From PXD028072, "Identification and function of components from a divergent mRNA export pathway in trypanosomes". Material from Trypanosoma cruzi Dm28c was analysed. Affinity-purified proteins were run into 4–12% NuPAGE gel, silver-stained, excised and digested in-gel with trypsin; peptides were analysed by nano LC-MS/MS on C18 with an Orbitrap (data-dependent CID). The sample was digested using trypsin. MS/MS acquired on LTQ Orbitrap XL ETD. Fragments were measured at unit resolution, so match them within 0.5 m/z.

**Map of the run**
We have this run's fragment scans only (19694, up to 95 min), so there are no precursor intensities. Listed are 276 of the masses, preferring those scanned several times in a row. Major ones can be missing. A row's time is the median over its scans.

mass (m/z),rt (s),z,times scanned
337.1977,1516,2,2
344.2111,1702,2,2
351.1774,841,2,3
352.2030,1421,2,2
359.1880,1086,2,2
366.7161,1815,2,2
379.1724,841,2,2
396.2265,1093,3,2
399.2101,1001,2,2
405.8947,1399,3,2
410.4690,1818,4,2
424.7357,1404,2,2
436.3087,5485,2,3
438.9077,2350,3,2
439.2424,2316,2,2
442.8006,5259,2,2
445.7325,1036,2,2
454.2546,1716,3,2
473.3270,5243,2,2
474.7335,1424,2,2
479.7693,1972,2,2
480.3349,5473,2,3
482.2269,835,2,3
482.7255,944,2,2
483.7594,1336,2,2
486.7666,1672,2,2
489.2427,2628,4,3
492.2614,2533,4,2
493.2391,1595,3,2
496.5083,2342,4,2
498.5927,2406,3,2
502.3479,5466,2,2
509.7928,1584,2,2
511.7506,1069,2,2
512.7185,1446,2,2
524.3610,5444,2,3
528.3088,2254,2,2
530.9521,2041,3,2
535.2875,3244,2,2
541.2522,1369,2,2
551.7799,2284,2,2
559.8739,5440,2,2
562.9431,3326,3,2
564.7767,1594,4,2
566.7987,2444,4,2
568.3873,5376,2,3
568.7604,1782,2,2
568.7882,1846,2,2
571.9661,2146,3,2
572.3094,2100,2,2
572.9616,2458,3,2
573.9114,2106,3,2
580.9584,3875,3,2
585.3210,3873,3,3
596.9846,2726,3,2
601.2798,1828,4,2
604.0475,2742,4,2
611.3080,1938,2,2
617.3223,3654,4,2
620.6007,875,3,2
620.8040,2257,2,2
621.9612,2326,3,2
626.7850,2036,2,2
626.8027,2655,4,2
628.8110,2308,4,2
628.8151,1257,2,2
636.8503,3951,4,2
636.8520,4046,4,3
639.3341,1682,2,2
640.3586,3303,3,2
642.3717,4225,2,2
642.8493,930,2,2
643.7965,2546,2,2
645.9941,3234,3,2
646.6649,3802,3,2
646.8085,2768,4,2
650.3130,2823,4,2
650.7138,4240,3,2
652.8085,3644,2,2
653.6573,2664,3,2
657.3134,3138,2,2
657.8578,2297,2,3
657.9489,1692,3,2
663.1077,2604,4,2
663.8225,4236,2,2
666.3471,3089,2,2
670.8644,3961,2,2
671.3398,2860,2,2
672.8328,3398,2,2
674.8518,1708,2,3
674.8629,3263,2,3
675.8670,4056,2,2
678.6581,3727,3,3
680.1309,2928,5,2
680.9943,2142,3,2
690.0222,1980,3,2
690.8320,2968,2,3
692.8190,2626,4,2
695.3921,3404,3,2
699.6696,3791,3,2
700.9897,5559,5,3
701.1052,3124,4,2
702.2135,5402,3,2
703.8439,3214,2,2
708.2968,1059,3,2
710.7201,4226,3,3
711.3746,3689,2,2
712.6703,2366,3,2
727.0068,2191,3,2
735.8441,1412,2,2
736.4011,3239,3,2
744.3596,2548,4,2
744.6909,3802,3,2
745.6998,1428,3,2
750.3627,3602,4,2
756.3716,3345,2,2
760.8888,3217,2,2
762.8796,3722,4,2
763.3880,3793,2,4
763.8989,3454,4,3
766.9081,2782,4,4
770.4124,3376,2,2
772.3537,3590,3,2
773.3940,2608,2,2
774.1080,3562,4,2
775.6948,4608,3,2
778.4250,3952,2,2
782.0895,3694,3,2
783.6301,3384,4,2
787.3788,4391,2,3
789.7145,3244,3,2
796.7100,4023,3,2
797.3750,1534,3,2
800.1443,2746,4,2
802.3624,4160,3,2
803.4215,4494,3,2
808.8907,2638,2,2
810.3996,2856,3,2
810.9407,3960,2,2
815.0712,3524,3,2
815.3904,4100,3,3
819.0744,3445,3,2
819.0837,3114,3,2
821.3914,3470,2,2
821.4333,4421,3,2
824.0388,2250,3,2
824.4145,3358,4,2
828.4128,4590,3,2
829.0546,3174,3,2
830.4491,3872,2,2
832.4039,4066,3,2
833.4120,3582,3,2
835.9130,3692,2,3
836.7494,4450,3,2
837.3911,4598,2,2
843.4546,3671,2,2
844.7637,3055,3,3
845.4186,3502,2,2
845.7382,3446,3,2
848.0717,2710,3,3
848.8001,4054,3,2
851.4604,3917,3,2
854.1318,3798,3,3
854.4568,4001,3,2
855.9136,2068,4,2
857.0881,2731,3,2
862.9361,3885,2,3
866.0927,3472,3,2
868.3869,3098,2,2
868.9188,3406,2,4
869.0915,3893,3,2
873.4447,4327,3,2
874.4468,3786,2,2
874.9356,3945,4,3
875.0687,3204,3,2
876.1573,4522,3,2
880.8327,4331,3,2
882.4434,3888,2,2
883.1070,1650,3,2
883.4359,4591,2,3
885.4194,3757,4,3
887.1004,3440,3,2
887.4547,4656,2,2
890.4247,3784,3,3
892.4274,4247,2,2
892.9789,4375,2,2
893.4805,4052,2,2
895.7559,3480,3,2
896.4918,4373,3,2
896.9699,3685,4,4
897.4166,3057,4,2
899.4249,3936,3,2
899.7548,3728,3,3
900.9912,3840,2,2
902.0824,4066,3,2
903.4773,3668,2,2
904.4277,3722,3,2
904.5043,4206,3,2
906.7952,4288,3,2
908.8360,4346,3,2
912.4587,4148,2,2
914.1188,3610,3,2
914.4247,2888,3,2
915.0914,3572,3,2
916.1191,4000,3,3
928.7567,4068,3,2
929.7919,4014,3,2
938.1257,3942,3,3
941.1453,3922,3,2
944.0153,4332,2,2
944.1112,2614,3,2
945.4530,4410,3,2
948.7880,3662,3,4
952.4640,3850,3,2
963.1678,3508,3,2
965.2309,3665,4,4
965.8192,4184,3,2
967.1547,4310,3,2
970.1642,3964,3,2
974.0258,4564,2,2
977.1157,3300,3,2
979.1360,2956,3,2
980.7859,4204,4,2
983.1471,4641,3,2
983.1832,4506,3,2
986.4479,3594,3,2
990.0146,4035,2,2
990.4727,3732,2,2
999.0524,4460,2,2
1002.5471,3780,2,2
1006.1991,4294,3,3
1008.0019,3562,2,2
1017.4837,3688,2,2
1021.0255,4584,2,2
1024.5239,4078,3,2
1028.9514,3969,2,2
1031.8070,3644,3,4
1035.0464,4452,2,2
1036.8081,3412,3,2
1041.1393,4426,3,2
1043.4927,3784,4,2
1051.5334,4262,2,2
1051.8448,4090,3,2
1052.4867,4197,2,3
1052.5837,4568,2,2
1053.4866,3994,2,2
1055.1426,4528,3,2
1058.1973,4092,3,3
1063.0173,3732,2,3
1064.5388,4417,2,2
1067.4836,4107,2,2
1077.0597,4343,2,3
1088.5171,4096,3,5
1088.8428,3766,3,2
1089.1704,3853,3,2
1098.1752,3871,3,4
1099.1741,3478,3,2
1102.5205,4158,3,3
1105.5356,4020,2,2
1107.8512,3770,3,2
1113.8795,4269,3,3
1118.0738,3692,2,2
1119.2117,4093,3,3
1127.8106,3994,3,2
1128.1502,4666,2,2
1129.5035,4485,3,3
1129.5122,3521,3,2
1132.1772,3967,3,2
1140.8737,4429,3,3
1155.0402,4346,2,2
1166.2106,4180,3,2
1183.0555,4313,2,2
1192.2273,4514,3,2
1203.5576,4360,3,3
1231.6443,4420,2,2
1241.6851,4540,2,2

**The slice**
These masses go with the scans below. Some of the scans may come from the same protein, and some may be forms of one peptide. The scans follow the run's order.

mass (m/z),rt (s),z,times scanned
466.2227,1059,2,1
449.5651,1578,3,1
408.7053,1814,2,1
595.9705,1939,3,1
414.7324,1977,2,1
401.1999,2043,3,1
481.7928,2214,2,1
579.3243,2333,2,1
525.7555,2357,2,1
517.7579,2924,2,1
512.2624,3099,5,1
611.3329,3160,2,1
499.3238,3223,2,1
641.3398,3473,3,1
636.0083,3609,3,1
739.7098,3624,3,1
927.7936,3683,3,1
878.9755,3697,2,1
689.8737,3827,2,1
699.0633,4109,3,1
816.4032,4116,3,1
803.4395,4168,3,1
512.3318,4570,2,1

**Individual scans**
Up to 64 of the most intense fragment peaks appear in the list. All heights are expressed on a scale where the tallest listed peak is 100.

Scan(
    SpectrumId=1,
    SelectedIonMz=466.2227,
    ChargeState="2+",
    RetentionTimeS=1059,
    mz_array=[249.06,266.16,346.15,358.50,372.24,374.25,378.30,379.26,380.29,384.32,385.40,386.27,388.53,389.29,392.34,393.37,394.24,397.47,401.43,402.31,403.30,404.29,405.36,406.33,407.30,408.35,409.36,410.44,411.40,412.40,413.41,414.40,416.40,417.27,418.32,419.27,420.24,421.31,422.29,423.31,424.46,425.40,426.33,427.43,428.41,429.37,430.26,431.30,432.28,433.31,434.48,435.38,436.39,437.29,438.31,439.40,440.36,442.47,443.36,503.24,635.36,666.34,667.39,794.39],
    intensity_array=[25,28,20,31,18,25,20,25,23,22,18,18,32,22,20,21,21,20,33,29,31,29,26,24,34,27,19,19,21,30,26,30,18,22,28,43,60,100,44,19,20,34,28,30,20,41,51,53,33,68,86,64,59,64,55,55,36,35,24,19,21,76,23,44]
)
Suggested sequence: HQYEQAR (high, 95%)
Ion assignments:
- 249.06: b2-NH3
- 266.16: b2
- 374.25: y3
- 429.37: b3
- 503.24: y4
- 666.34: y5
- 667.39: y5 isotope
- 794.39: y6

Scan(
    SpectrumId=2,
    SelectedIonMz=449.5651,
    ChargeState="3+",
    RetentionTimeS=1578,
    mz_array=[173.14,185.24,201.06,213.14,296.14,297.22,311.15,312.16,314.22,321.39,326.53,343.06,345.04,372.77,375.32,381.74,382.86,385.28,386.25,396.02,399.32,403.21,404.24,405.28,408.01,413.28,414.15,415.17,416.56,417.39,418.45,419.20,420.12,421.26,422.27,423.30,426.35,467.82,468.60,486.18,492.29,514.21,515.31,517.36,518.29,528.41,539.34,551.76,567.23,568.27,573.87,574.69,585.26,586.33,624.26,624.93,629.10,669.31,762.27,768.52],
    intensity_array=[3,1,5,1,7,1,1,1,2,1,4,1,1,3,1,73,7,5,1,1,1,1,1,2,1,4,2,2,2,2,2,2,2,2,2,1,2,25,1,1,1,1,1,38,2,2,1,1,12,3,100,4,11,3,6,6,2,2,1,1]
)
Suggested sequence: VTIVGDPHEHSR (very high, 99%)
Ion assignments:
- 173.14: a2
- 201.06: b2
- 296.14: b3-H2O
- 372.77: y6-H2O^2
- 381.74: y6^2
- 385.28: a4
- 413.28: b4
- 467.82: y8^2
- 517.36: y9^2
- 528.41: y4
- 567.23: b6-H2O
- 568.27: b6-H2O isotope
- 573.87: y10^2
- 585.26: b6
- 586.33: b6 isotope
- 624.26: y11^2

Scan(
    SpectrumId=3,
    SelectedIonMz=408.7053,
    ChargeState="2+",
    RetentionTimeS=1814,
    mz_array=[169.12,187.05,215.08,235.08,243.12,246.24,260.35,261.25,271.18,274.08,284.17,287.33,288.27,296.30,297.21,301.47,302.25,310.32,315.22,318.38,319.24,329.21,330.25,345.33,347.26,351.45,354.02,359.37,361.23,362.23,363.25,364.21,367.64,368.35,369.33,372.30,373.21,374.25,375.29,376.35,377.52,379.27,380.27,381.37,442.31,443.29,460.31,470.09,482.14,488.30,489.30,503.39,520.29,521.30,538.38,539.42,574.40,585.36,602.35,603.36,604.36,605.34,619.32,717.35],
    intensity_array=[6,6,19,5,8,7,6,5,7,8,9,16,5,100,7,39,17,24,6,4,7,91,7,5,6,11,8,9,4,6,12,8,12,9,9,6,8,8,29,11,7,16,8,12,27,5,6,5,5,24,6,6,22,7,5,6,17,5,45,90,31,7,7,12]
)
Suggested sequence: VDC(cam)IPGR (very high, 98%)
Ion assignments:
- 187.05: a2
- 215.08: b2
- 329.21: y3
- 347.26: a3
- 359.37: y6^2
- 375.29: b3
- 376.35: b3 isotope
- 442.31: y4
- 443.29: y4 isotope
- 488.30: b4
- 489.30: b4 isotope
- 602.35: y5
- 717.35: y6

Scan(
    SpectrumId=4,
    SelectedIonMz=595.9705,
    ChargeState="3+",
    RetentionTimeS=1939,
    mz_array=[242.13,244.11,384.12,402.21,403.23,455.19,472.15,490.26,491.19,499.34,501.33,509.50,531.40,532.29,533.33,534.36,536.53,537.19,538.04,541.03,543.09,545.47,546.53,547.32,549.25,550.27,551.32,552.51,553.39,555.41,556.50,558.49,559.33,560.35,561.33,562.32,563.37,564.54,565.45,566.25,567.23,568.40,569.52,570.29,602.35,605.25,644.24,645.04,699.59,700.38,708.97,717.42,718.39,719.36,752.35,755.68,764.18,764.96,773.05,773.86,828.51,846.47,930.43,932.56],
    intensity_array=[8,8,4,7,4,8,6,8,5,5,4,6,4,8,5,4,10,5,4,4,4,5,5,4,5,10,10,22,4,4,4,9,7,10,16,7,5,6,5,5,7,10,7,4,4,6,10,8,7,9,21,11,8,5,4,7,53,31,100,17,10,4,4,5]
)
Suggested sequence: LQQESKPEQLDSVER (very high, 99%)
Ion assignments:
- 242.13: b2
- 490.26: y4
- 499.34: b4
- 536.53: y9^2
- 558.49: y14^3
- 568.40: b5-H2O
- 605.25: y5
- 644.24: y11^2
- 708.97: y12^2
- 773.05: y13^2
- 846.47: y7

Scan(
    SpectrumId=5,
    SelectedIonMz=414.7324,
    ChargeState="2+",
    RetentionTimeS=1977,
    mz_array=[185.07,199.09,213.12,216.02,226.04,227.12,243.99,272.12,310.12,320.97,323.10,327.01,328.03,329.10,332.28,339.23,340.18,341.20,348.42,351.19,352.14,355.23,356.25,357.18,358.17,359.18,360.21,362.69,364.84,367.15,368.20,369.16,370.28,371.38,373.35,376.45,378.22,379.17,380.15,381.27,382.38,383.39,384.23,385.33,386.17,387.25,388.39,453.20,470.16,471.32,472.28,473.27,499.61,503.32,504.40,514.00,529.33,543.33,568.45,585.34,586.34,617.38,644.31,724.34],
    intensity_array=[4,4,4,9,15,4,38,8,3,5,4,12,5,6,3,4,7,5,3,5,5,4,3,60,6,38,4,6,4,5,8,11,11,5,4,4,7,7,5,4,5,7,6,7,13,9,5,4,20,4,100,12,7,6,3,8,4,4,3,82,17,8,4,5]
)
Suggested sequence: NEILSPR (very high, 99%)
Ion assignments:
- 216.02: a2
- 226.04: b2-H2O
- 243.99: b2
- 272.12: y2
- 329.10: a3
- 339.23: b3-H2O
- 340.18: b3-NH3
- 357.18: b3
- 358.17: b3 isotope
- 359.18: y3
- 360.21: y3 isotope
- 453.20: b4-NH3
- 470.16: b4
- 471.32: b4 isotope
- 472.28: y4
- 473.27: y4 isotope
- 585.34: y5
- 586.34: y5 isotope

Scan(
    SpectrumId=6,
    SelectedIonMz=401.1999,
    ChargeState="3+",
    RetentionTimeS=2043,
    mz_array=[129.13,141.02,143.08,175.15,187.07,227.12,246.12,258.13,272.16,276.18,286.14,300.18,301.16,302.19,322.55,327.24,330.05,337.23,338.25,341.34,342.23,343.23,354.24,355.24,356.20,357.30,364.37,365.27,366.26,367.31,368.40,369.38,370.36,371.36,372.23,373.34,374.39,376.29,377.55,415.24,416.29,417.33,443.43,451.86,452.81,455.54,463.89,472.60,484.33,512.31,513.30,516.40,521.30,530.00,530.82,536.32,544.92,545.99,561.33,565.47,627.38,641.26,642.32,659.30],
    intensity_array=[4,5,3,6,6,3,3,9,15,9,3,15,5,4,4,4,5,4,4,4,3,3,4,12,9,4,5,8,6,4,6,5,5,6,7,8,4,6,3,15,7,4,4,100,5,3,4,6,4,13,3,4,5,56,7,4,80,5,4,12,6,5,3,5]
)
Suggested sequence: LWDPEREEK (very high, 99%)
Ion assignments:
- 258.13: y2-H2O
- 272.16: a2 or y4-H2O^2
- 276.18: y2
- 300.18: b2
- 415.24: b3
- 451.86: y7^2
- 512.31: b4
- 513.30: b4 isotope
- 544.92: y8^2
- 561.33: y4
- 641.26: b5

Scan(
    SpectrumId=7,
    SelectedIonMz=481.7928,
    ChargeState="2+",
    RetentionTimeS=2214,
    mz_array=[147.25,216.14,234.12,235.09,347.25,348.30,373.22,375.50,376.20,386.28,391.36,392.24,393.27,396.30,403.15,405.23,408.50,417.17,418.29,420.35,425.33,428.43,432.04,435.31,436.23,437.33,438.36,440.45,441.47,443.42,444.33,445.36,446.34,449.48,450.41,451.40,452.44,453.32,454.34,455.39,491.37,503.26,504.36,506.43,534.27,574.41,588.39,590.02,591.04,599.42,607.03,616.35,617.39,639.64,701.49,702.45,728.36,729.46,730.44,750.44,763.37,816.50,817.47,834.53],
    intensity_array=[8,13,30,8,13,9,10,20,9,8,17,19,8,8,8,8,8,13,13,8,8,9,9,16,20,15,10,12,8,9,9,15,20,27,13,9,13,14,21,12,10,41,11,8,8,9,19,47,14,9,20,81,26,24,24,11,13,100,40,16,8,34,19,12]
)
Suggested sequence: RFAQLLSK (very high, 98%)
Ion assignments:
- 147.25: y1
- 216.14: y2-H2O
- 234.12: y2
- 347.25: y3 or a3
- 503.26: b4
- 504.36: b4 isotope
- 588.39: y5
- 616.35: b5
- 617.39: b5 isotope
- 729.46: b6
- 730.44: b6 isotope
- 816.50: b7
- 817.47: b7 isotope

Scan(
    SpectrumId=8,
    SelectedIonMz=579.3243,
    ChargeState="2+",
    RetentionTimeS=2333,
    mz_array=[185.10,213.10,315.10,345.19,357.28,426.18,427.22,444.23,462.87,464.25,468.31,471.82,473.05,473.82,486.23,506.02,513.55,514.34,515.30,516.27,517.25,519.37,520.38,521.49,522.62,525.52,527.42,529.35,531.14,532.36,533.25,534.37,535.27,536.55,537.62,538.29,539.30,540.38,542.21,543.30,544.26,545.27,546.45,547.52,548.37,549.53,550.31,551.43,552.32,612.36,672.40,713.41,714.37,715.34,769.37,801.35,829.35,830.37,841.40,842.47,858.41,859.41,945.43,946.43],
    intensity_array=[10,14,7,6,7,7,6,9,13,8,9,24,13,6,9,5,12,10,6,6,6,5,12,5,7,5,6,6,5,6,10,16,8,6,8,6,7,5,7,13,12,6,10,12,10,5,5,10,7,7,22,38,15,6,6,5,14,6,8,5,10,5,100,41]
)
Suggested sequence: IVSGEVPESIK (high, 90%); else IVSGEVEPSIK (very low, 5%)
Ion assignments, taking the likeliest candidate:
- 185.10: a2
- 213.10: b2
- 357.28: b4
- 464.25: y9-H2O^2
- 486.23: b5
- 672.40: y6
- 801.35: y7
- 841.40: y8-NH3
- 842.47: y8-NH3 isotope
- 858.41: y8
- 859.41: y8 isotope
- 945.43: y9
- 946.43: y9 isotope

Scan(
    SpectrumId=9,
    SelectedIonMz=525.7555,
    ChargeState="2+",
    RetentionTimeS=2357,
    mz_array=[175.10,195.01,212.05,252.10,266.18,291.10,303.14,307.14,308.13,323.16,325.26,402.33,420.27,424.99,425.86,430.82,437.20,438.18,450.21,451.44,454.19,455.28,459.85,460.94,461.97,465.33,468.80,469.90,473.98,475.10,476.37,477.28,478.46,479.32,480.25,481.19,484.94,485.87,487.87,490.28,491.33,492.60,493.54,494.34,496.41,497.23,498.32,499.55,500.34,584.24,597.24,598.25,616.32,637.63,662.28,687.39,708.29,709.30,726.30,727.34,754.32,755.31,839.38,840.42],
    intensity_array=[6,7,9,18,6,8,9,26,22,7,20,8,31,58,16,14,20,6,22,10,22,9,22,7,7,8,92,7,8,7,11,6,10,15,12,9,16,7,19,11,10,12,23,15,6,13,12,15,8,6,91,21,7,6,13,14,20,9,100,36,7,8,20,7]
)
Suggested sequence: NPLEFM(ox)QR (very high, 99%)
Ion assignments:
- 175.10: y1
- 195.01: b2-NH3
- 212.05: b2
- 303.14: y2
- 307.14: b3-H2O
- 325.26: b3
- 420.27: y6^2
- 437.20: b4-NH3
- 438.18: b4-NH3 isotope
- 450.21: y3
- 454.19: b4
- 455.28: b4 isotope
- 468.80: y7^2
- 584.24: b5-NH3
- 597.24: y4
- 598.25: y4 isotope
- 708.29: y5-H2O
- 726.30: y5
- 727.34: y5 isotope
- 839.38: y6
- 840.42: y6 isotope

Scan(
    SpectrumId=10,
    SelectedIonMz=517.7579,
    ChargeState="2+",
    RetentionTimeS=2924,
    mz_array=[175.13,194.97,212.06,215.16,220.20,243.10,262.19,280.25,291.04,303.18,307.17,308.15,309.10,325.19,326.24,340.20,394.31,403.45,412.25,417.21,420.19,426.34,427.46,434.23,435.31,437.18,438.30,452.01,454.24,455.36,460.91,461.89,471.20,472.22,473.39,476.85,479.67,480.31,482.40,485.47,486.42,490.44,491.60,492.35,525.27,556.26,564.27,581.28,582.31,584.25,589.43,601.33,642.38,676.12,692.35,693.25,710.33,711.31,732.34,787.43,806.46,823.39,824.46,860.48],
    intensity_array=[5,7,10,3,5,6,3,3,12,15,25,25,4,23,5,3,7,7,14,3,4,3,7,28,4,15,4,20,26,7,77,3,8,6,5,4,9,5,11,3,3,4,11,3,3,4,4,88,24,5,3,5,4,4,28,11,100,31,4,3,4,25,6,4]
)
Against scan 9, the neutral mass is about 16.00 Da lighter. The peaks in common include scan 9's b2, b3, b4, y1 and y2. Shifted by that mass, divided by the ion's charge: scan 9's y3 to 434.23, y4 to 581.28, y5 to 710.33, y6 to 823.39, y6^2 to 412.25.
Suggested sequence: NPLEFMQR (very high, 99%)
Ion assignments:
- 175.13: y1
- 212.06: b2
- 303.18: y2
- 307.17: b3-H2O
- 325.19: b3
- 412.25: y6^2
- 417.21: y3-NH3
- 434.23: y3
- 435.31: y3 isotope
- 437.18: b4-NH3
- 438.30: b4-NH3 isotope
- 454.24: b4
- 455.36: b4 isotope
- 460.91: y7^2
- 564.27: y4-NH3
- 581.28: y4
- 582.31: y4 isotope
- 584.25: b5-NH3
- 601.33: b5
- 692.35: y5-H2O
- 693.25: y5-H2O isotope
- 710.33: y5
- 711.31: y5 isotope
- 732.34: b6
- 806.46: y6-NH3
- 823.39: y6
- 824.46: y6 isotope
- 860.48: b7

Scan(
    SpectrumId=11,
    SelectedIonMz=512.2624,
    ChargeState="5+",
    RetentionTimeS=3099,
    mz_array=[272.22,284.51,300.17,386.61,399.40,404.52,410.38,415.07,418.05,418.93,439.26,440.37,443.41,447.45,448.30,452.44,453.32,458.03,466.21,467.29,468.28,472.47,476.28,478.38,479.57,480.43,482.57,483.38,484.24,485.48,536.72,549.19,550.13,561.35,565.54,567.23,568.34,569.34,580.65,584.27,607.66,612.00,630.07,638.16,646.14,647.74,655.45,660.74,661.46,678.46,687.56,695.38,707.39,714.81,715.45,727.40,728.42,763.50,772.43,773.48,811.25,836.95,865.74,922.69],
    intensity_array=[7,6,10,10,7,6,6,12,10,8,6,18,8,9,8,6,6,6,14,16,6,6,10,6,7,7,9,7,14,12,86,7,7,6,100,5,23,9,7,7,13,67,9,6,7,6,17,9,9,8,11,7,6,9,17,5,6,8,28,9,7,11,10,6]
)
Suggested sequence: LWDPEREEKVDGAFIGFGAGVHK (very high, 99%)
Ion assignments:
- 272.22: a2
- 300.17: b2
- 415.07: b3
- 440.37: y4
- 443.41: y9^2
- 484.24: a4
- 568.34: y6
- 569.34: y6 isotope
- 715.45: y7
- 763.50: b13^2
- 772.43: y8
- 773.48: y8 isotope
- 836.95: b14^2

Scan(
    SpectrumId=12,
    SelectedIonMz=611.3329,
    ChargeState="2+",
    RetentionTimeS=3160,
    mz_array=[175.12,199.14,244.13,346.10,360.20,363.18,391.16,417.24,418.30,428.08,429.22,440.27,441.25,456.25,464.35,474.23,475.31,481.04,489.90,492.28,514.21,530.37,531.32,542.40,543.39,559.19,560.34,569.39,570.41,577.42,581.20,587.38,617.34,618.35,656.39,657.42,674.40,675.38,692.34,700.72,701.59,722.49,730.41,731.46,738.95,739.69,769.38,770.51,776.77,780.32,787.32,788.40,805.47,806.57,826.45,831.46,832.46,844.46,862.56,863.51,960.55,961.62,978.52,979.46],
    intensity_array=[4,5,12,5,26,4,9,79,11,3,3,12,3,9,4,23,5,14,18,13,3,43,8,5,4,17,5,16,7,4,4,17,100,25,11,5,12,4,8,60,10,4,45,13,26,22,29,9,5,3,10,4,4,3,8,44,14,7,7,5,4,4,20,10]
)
Suggested sequence: SGVFTISIGGQR (very high, 99%)
Ion assignments:
- 175.12: y1
- 244.13: b3
- 360.20: y3
- 363.18: a4
- 391.16: b4
- 417.24: y4
- 418.30: y4 isotope
- 464.35: a5
- 474.23: b5-H2O
- 475.31: b5-H2O isotope
- 489.90: y9^2
- 492.28: b5
- 530.37: y5
- 531.32: y5 isotope
- 577.42: a6
- 587.38: b6-H2O
- 617.34: y6
- 618.35: y6 isotope
- 674.40: b7-H2O
- 675.38: b7-H2O isotope
- 692.34: b7
- 730.41: y7
- 731.46: y7 isotope
- 805.47: b8
- 831.46: y8
- 832.46: y8 isotope
- 844.46: b9-H2O
- 862.56: b9
- 863.51: b9 isotope
- 960.55: y9-H2O
- 978.52: y9
- 979.46: y9 isotope

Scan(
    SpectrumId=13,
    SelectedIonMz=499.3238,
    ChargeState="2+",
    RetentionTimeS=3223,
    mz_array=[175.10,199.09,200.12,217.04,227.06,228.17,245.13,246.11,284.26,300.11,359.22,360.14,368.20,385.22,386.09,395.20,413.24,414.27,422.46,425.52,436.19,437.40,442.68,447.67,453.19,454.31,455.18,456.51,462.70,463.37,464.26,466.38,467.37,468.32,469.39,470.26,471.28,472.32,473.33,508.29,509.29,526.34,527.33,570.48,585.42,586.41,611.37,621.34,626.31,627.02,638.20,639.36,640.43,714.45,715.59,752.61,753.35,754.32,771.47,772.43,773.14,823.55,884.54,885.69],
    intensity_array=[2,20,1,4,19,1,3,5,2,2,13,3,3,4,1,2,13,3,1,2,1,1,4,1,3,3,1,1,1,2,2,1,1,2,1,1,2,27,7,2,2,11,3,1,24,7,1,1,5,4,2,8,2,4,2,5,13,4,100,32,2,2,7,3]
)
Suggested sequence: ILGEIIIAR (very high, 99%)
Ion assignments:
- 199.09: a2
- 227.06: b2
- 246.11: y2
- 284.26: b3
- 359.22: y3
- 360.14: y3 isotope
- 385.22: a4
- 413.24: b4
- 414.27: b4 isotope
- 472.32: y4
- 473.33: y4 isotope
- 508.29: b5-H2O
- 526.34: b5
- 527.33: b5 isotope
- 585.42: y5
- 586.41: y5 isotope
- 639.36: b6
- 640.43: b6 isotope
- 714.45: y6
- 715.59: y6 isotope
- 752.61: b7
- 771.47: y7
- 772.43: y7 isotope
- 884.54: y8
- 885.69: y8 isotope

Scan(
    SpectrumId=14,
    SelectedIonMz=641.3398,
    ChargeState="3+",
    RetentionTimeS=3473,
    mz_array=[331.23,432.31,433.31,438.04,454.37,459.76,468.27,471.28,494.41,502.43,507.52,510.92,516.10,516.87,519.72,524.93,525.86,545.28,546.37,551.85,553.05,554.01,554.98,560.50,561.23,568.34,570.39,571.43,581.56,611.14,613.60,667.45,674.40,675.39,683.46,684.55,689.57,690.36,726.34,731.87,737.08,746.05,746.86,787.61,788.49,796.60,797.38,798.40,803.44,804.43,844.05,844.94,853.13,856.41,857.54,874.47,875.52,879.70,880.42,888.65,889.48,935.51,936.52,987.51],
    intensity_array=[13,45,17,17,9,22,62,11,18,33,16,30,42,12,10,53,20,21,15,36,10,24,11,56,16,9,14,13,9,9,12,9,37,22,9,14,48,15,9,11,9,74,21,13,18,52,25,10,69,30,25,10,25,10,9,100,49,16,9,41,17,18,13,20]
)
Suggested sequence: M(ox)REQLNFLAEELTIAK (very high, 99%)
Ion assignments:
- 331.23: y3
- 432.31: y4
- 433.31: y4 isotope
- 468.27: b7^2
- 494.41: y9^2
- 524.93: b8^2
- 545.28: y5
- 560.50: b9^2
- 561.23: b4
- 674.40: y6
- 689.57: b11^2
- 746.05: b12^2
- 796.60: b13^2
- 803.44: y7
- 804.43: y7 isotope
- 844.05: b14-H2O^2
- 853.13: b14^2
- 874.47: y8
- 875.52: y8 isotope
- 888.65: b15^2
- 935.51: b7
- 936.52: b7 isotope
- 987.51: y9

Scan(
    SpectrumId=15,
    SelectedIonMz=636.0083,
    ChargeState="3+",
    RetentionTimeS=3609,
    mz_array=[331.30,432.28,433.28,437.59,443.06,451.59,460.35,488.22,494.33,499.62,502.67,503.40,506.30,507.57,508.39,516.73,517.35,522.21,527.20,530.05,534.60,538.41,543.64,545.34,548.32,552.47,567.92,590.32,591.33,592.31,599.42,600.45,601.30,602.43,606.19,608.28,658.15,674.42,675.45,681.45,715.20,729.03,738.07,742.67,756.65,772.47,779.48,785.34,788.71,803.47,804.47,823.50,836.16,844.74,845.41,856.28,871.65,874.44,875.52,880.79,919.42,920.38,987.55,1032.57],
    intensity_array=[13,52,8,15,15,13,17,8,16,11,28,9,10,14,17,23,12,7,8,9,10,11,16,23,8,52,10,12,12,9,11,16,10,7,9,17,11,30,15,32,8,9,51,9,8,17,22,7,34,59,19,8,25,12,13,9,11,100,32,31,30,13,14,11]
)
Relative to scan 14, this peptide measures about 15.99 Da lighter. The peaks in common include that scan's y3, y4, y5, y6, y7, y8, y9 and y9^2. Shifted by that mass, divided by the ion's charge: scan 14's b7 to 919.42, b7^2 to 460.35, b8^2 to 516.73, b9^2 to 552.47, b12^2 to 738.07.
Suggested sequence: MREQLNFLAEELTIAK (very high, 99%)
Ion assignments:
- 331.30: y3
- 432.28: y4
- 433.28: y4 isotope
- 460.35: b7^2
- 494.33: y9^2
- 516.73: b8^2
- 527.20: b4-H2O
- 545.34: y5
- 552.47: b9^2
- 567.92: y10^2
- 674.42: y6
- 675.45: y6 isotope
- 681.45: b11^2 or y12^2
- 729.03: b12-H2O^2
- 738.07: b12^2
- 772.47: b6
- 785.34: y7-H2O
- 788.71: b13^2
- 803.47: y7
- 804.47: y7 isotope
- 845.41: b14^2
- 871.65: b15-H2O^2
- 874.44: y8
- 875.52: y8 isotope
- 880.79: b15^2
- 919.42: b7
- 920.38: b7 isotope
- 987.55: y9
- 1032.57: b8

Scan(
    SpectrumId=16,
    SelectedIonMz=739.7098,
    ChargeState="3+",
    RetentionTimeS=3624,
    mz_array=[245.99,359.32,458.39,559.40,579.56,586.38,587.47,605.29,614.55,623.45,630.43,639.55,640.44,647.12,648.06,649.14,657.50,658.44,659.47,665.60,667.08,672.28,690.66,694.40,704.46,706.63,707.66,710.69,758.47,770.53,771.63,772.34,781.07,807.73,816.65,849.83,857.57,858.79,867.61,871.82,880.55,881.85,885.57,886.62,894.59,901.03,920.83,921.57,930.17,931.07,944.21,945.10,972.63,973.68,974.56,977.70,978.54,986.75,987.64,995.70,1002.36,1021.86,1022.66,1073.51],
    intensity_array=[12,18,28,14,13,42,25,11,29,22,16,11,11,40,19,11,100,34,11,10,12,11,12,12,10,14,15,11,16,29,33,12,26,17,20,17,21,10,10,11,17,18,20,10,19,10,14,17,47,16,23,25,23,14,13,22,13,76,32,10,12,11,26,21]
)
Suggested sequence: ADSFLTHDSVTASDIAQVIAR (very high, 99%)
Ion assignments:
- 359.32: y3
- 458.39: y4
- 586.38: y5
- 623.45: b12^2
- 657.50: y6
- 658.44: y6 isotope
- 667.08: b13^2
- 770.53: y7
- 772.34: b7
- 781.07: b15^2
- 816.65: b16^2
- 880.55: b17^2
- 885.57: y8
- 886.62: y8 isotope
- 930.17: b18^2
- 972.63: y9
- 973.68: y9 isotope
- 977.70: b19-H2O^2
- 986.75: b19^2
- 1073.51: b10

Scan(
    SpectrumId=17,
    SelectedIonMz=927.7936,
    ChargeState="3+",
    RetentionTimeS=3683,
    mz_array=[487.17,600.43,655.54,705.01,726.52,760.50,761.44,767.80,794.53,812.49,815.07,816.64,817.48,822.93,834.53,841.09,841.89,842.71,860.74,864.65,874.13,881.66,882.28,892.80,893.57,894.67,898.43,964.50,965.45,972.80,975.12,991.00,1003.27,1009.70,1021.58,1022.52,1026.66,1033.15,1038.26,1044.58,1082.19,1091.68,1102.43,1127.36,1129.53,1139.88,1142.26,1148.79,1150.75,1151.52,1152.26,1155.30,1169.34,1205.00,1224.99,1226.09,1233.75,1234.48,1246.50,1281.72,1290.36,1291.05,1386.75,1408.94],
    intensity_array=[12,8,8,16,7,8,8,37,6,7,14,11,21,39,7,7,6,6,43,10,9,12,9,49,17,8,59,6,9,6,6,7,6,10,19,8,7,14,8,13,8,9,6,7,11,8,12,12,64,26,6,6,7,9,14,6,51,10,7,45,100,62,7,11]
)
Suggested sequence: AGEVYVVPNHEAVNTTNNAAEDLGLIA (very low, 25%); else AGEVYVVPNHEAVNTTNNAAEDIGLIA (very low, 25%)
Ion assignments, taking the likeliest candidate:
- 898.43: b17^2
- 975.12: y19-H2O^2
- 991.00: b19^2
- 1026.66: b20^2
- 1148.79: b22^2
- 1205.00: b23^2
- 1233.75: b24^2
- 1290.36: b25^2

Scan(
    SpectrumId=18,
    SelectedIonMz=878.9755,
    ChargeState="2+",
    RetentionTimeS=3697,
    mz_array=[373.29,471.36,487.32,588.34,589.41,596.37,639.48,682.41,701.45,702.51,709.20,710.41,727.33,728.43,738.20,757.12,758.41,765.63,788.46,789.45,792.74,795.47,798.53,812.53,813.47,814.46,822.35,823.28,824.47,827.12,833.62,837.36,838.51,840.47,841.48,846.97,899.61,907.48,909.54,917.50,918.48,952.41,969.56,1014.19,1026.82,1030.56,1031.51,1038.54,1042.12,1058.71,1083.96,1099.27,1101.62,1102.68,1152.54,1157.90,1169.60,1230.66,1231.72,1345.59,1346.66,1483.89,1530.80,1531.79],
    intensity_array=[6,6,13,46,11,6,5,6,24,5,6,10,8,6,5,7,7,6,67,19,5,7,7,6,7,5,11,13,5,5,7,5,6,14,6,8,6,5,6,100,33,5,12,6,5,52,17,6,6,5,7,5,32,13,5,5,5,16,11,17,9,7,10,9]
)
Suggested sequence: ILGQDEAIESITNVVR (very high, 99%)
Ion assignments:
- 373.29: y3
- 487.32: y4
- 588.34: y5
- 589.41: y5 isotope
- 701.45: y6
- 702.51: y6 isotope
- 710.41: b7-NH3
- 727.33: b7
- 788.46: y7
- 789.45: y7 isotope
- 812.53: a8
- 813.47: y15-H2O^2
- 822.35: b8-H2O or y15^2
- 840.47: b8
- 841.48: b8 isotope
- 899.61: y8-H2O
- 917.50: y8
- 918.48: y8 isotope
- 952.41: b9-NH3
- 969.56: b9
- 1030.56: y9
- 1031.51: y9 isotope
- 1038.54: b10-H2O
- 1101.62: y10
- 1102.68: y10 isotope
- 1152.54: b11-NH3
- 1169.60: b11
- 1230.66: y11
- 1231.72: y11 isotope
- 1345.59: y12
- 1346.66: y12 isotope
- 1483.89: b14
- 1530.80: y14
- 1531.79: y14 isotope

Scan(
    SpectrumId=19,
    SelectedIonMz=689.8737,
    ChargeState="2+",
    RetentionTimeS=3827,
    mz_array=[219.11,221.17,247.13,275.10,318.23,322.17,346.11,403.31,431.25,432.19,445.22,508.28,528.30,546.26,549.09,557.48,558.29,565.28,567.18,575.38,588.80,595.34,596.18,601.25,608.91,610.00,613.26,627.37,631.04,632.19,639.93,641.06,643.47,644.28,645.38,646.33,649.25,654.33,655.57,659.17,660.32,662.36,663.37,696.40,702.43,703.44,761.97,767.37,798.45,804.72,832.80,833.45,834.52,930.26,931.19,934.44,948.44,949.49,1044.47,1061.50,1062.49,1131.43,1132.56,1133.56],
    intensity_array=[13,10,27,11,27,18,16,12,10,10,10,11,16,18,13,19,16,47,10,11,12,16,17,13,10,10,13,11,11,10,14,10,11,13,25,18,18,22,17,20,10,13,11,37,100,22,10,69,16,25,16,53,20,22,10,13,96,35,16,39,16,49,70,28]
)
Suggested sequence: VFALDMGSLVAGAK (very high, 99%)
Ion assignments:
- 219.11: a2
- 247.13: b2
- 275.10: y3
- 318.23: b3
- 346.11: y4
- 403.31: a4
- 431.25: b4
- 445.22: y5
- 528.30: b5-H2O
- 546.26: b5
- 627.37: y7-H2O
- 645.38: y7
- 649.25: a6
- 702.43: y8
- 703.44: y8 isotope
- 833.45: y9
- 834.52: y9 isotope
- 934.44: b9
- 948.44: y10
- 949.49: y10 isotope
- 1061.50: y11
- 1062.49: y11 isotope
- 1132.56: y12
- 1133.56: y12 isotope

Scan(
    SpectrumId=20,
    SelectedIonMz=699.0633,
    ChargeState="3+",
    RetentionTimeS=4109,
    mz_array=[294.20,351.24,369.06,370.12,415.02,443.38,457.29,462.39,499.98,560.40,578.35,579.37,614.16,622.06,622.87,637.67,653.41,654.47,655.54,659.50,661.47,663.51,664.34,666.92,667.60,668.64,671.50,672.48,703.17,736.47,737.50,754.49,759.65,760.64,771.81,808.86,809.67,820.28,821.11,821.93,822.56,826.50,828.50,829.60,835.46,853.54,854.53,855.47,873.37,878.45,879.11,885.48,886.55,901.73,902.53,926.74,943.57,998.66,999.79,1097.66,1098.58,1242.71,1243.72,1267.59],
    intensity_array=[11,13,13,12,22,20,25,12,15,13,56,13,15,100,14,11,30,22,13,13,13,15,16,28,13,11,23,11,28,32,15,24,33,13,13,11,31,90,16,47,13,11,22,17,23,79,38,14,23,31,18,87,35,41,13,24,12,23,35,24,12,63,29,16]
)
Suggested sequence: PPVYPVTVPFLGHIVQFGK (very high, 99%)
Ion assignments:
- 294.20: b3
- 351.24: y3
- 415.02: y7^2 or y11^3
- 443.38: y8^2
- 457.29: b4
- 499.98: y9^2
- 560.40: y5-H2O
- 578.35: y5
- 579.37: y5 isotope
- 622.06: y11^2
- 653.41: b6
- 671.50: y12^2
- 703.17: b13^2
- 736.47: b7-H2O
- 737.50: b7-H2O isotope
- 754.49: b7
- 759.65: b14^2
- 771.81: y14^2
- 808.86: b15^2
- 820.28: y15^2
- 828.50: y7
- 835.46: b8-H2O
- 853.54: b8
- 854.53: b8 isotope
- 873.37: b16^2
- 885.48: y8
- 886.55: y8 isotope
- 901.73: y16^2
- 998.66: y9
- 999.79: y18^2
- 1097.66: b10
- 1098.58: b10 isotope
- 1242.71: y11
- 1243.72: y11 isotope

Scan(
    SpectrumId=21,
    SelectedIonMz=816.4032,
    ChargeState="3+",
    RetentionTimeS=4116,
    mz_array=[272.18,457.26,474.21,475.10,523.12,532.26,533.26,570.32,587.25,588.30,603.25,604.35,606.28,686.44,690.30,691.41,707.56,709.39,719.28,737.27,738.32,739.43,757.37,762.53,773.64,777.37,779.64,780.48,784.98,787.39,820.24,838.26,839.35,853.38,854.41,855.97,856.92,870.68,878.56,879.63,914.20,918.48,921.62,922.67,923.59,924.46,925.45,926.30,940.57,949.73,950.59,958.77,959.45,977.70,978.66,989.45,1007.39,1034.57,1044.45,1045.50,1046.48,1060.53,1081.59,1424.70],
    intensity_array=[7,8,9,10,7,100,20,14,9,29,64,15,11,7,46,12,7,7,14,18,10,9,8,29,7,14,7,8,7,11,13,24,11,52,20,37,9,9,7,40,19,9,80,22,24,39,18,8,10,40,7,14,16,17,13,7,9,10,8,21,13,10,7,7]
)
Suggested sequence: EVYTIMTPVFGEGVAYSAPYPR (very high, 99%)
Ion assignments:
- 272.18: y2
- 475.10: b4-H2O
- 532.26: y4
- 533.26: y4 isotope
- 588.30: b5-H2O
- 603.25: y5
- 604.35: y5 isotope
- 606.28: b5
- 690.30: y6
- 691.41: y6 isotope
- 707.56: y13^2
- 709.39: a6
- 719.28: b6-H2O
- 737.27: b6
- 738.32: b6 isotope
- 757.37: y14^2
- 762.53: b14^2
- 838.26: b7
- 839.35: b7 isotope
- 853.38: y7
- 854.41: y7 isotope
- 855.97: y16^2
- 879.63: b16^2
- 921.62: y17^2
- 924.46: y8
- 925.45: y8 isotope
- 949.73: b18-H2O^2
- 958.77: b18^2
- 1007.39: b19^2
- 1034.57: b9
- 1424.70: b13

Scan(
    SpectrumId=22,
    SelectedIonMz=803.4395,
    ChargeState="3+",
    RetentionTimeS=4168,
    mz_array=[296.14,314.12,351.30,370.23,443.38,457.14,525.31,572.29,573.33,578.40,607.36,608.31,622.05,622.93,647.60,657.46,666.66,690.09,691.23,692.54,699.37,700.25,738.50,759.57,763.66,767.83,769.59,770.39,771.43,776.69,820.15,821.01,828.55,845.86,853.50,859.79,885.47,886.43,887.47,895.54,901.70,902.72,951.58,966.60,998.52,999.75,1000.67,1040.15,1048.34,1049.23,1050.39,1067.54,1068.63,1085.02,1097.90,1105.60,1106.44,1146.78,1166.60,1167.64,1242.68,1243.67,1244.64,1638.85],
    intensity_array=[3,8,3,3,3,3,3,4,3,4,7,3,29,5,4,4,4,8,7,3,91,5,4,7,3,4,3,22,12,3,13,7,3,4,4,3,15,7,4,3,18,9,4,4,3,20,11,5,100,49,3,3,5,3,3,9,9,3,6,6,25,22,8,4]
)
Relative to scan 20, this peptide measures about 313.13 Da heavier. Recurring here: scan 20's y8, y8^2, y9, y11, y11^2, y15^2, y16^2 and y18^2. Moved by the same mass: scan 20's b3 to 607.36 (b6 here), b4 to 770.39 (b7 here), b6 to 966.60 (b9 here), b7 to 1067.54 (b10 here), b8 to 1166.60 (b11 here).
Suggested sequence: PTDPPVYPVTVPFLGHIVQFGK (very high, 99%)
Ion assignments:
- 296.14: b3-H2O
- 314.12: b3
- 351.30: y3
- 443.38: y8^2
- 578.40: y5
- 607.36: b6
- 608.31: b6 isotope
- 622.05: y11^2
- 699.37: y19^3
- 770.39: b7
- 820.15: y15^2
- 828.55: y7
- 885.47: y8
- 886.43: y8 isotope
- 901.70: y16^2
- 966.60: b9
- 998.52: y9
- 999.75: y18^2
- 1048.34: y19^2
- 1067.54: b10
- 1105.60: y20^2
- 1166.60: b11
- 1167.64: b11 isotope
- 1242.68: y11
- 1243.67: y11 isotope
- 1638.85: y15

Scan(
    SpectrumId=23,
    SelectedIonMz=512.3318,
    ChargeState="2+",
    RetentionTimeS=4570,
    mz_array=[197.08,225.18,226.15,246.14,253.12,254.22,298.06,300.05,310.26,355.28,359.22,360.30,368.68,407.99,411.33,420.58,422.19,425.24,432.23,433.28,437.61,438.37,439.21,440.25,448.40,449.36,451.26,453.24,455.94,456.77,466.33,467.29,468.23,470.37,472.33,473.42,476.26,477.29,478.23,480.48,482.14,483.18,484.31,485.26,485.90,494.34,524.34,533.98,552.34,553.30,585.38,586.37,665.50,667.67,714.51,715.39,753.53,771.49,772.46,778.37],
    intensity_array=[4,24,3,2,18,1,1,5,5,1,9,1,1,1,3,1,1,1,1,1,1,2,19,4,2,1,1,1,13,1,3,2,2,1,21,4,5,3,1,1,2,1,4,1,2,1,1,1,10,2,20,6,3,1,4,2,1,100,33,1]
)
Against scan 13, the neutral mass is about 26.02 Da heavier. The peaks in common include scan 13's y3, y4, y5, y6 and y7. Shifted by that mass: that scan's b2 to 253.12, b3 to 310.26, b4 to 439.21, b5 to 552.34, b6 to 665.50.
Suggested sequence: (+26)-ILGEIIIAR (moderate, 80%)
Ion assignments:
- 225.18: a2
- 253.12: b2
- 310.26: b3
- 359.22: y3
- 360.30: y3 isotope
- 411.33: a4
- 439.21: b4
- 440.25: b4 isotope
- 472.33: y4
- 473.42: y4 isotope
- 552.34: b5
- 553.30: b5 isotope
- 585.38: y5
- 586.37: y5 isotope
- 665.50: b6
- 714.51: y6
- 715.39: y6 isotope
- 771.49: y7
- 772.46: y7 isotope

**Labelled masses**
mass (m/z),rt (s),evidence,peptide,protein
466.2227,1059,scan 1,HQYEQAR,ATP-dependent Clp protease subunit (V5AQ73)
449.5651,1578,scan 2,VTIVGDPHEHSR,CYP51
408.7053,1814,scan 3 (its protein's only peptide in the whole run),VDC(cam)IPGR,COXII (rests on one peptide)
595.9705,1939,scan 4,LQQESKPEQLDSVER,ATP-dependent Clp protease subunit (V5AQ73)
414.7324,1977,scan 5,NEILSPR,CYP51
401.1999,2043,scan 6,LWDPEREEK,a variant or close relative of CYP51
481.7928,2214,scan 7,RFAQLLSK,a variant or close relative of CYP51
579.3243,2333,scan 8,IVSGEVPESIK,ATP-dependent Clp protease subunit (V5AQ73)
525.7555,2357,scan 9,NPLEFM(ox)QR,CYP51
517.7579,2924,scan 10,NPLEFMQR,CYP51
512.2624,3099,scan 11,LWDPEREEKVDGAFIGFGAGVHK,a variant or close relative of CYP51
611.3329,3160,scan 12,SGVFTISIGGQR,CYP51
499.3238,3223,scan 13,ILGEIIIAR,a variant or close relative of CYP51
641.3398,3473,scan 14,M(ox)REQLNFLAEELTIAK,CYP51
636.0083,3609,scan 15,MREQLNFLAEELTIAK,CYP51
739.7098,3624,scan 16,ADSFLTHDSVTASDIAQVIAR,ATP-dependent Clp protease subunit (V5AQ73)
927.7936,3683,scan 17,AGEVYVVPNHEAVNTTNNAAEDLGLIA (only a guess),"ATP-dependent Clp protease subunit (V5AQ73), if the peptide is right"
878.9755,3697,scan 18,ILGQDEAIESITNVVR,ATP-dependent Clp protease subunit (V5AQ73)
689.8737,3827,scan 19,VFALDMGSLVAGAK,ATP-dependent Clp protease subunit (V5AQ73)
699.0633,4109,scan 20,PPVYPVTVPFLGHIVQFGK,CYP51
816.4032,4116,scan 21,EVYTIMTPVFGEGVAYSAPYPR,a variant or close relative of CYP51
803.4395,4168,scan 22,PTDPPVYPVTVPFLGHIVQFGK,CYP51
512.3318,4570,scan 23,(+26)-ILGEIIIAR (uncertain),"a variant or close relative of CYP51, if the peptide is right"

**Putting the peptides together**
- Scans 1, 4, 8, 16, 18 and 19: 6 peptides of ATP-dependent Clp protease subunit (TCDM_09350, V5AQ73). These scans cover residues 109-119, 123-136, 290-304, 371-377, 409-429 and 457-472 of its 763 residues. Scan 17 may belong here too.
- Scans 2, 5, 6, 7, 9, 10, 11, 12, 13, 14, 15, 20, 21 and 22: 12 peptides of Sterol 14-alpha demethylase (CYP51, Q7Z1V1) or of its close relatives. Scan 23 may belong here too.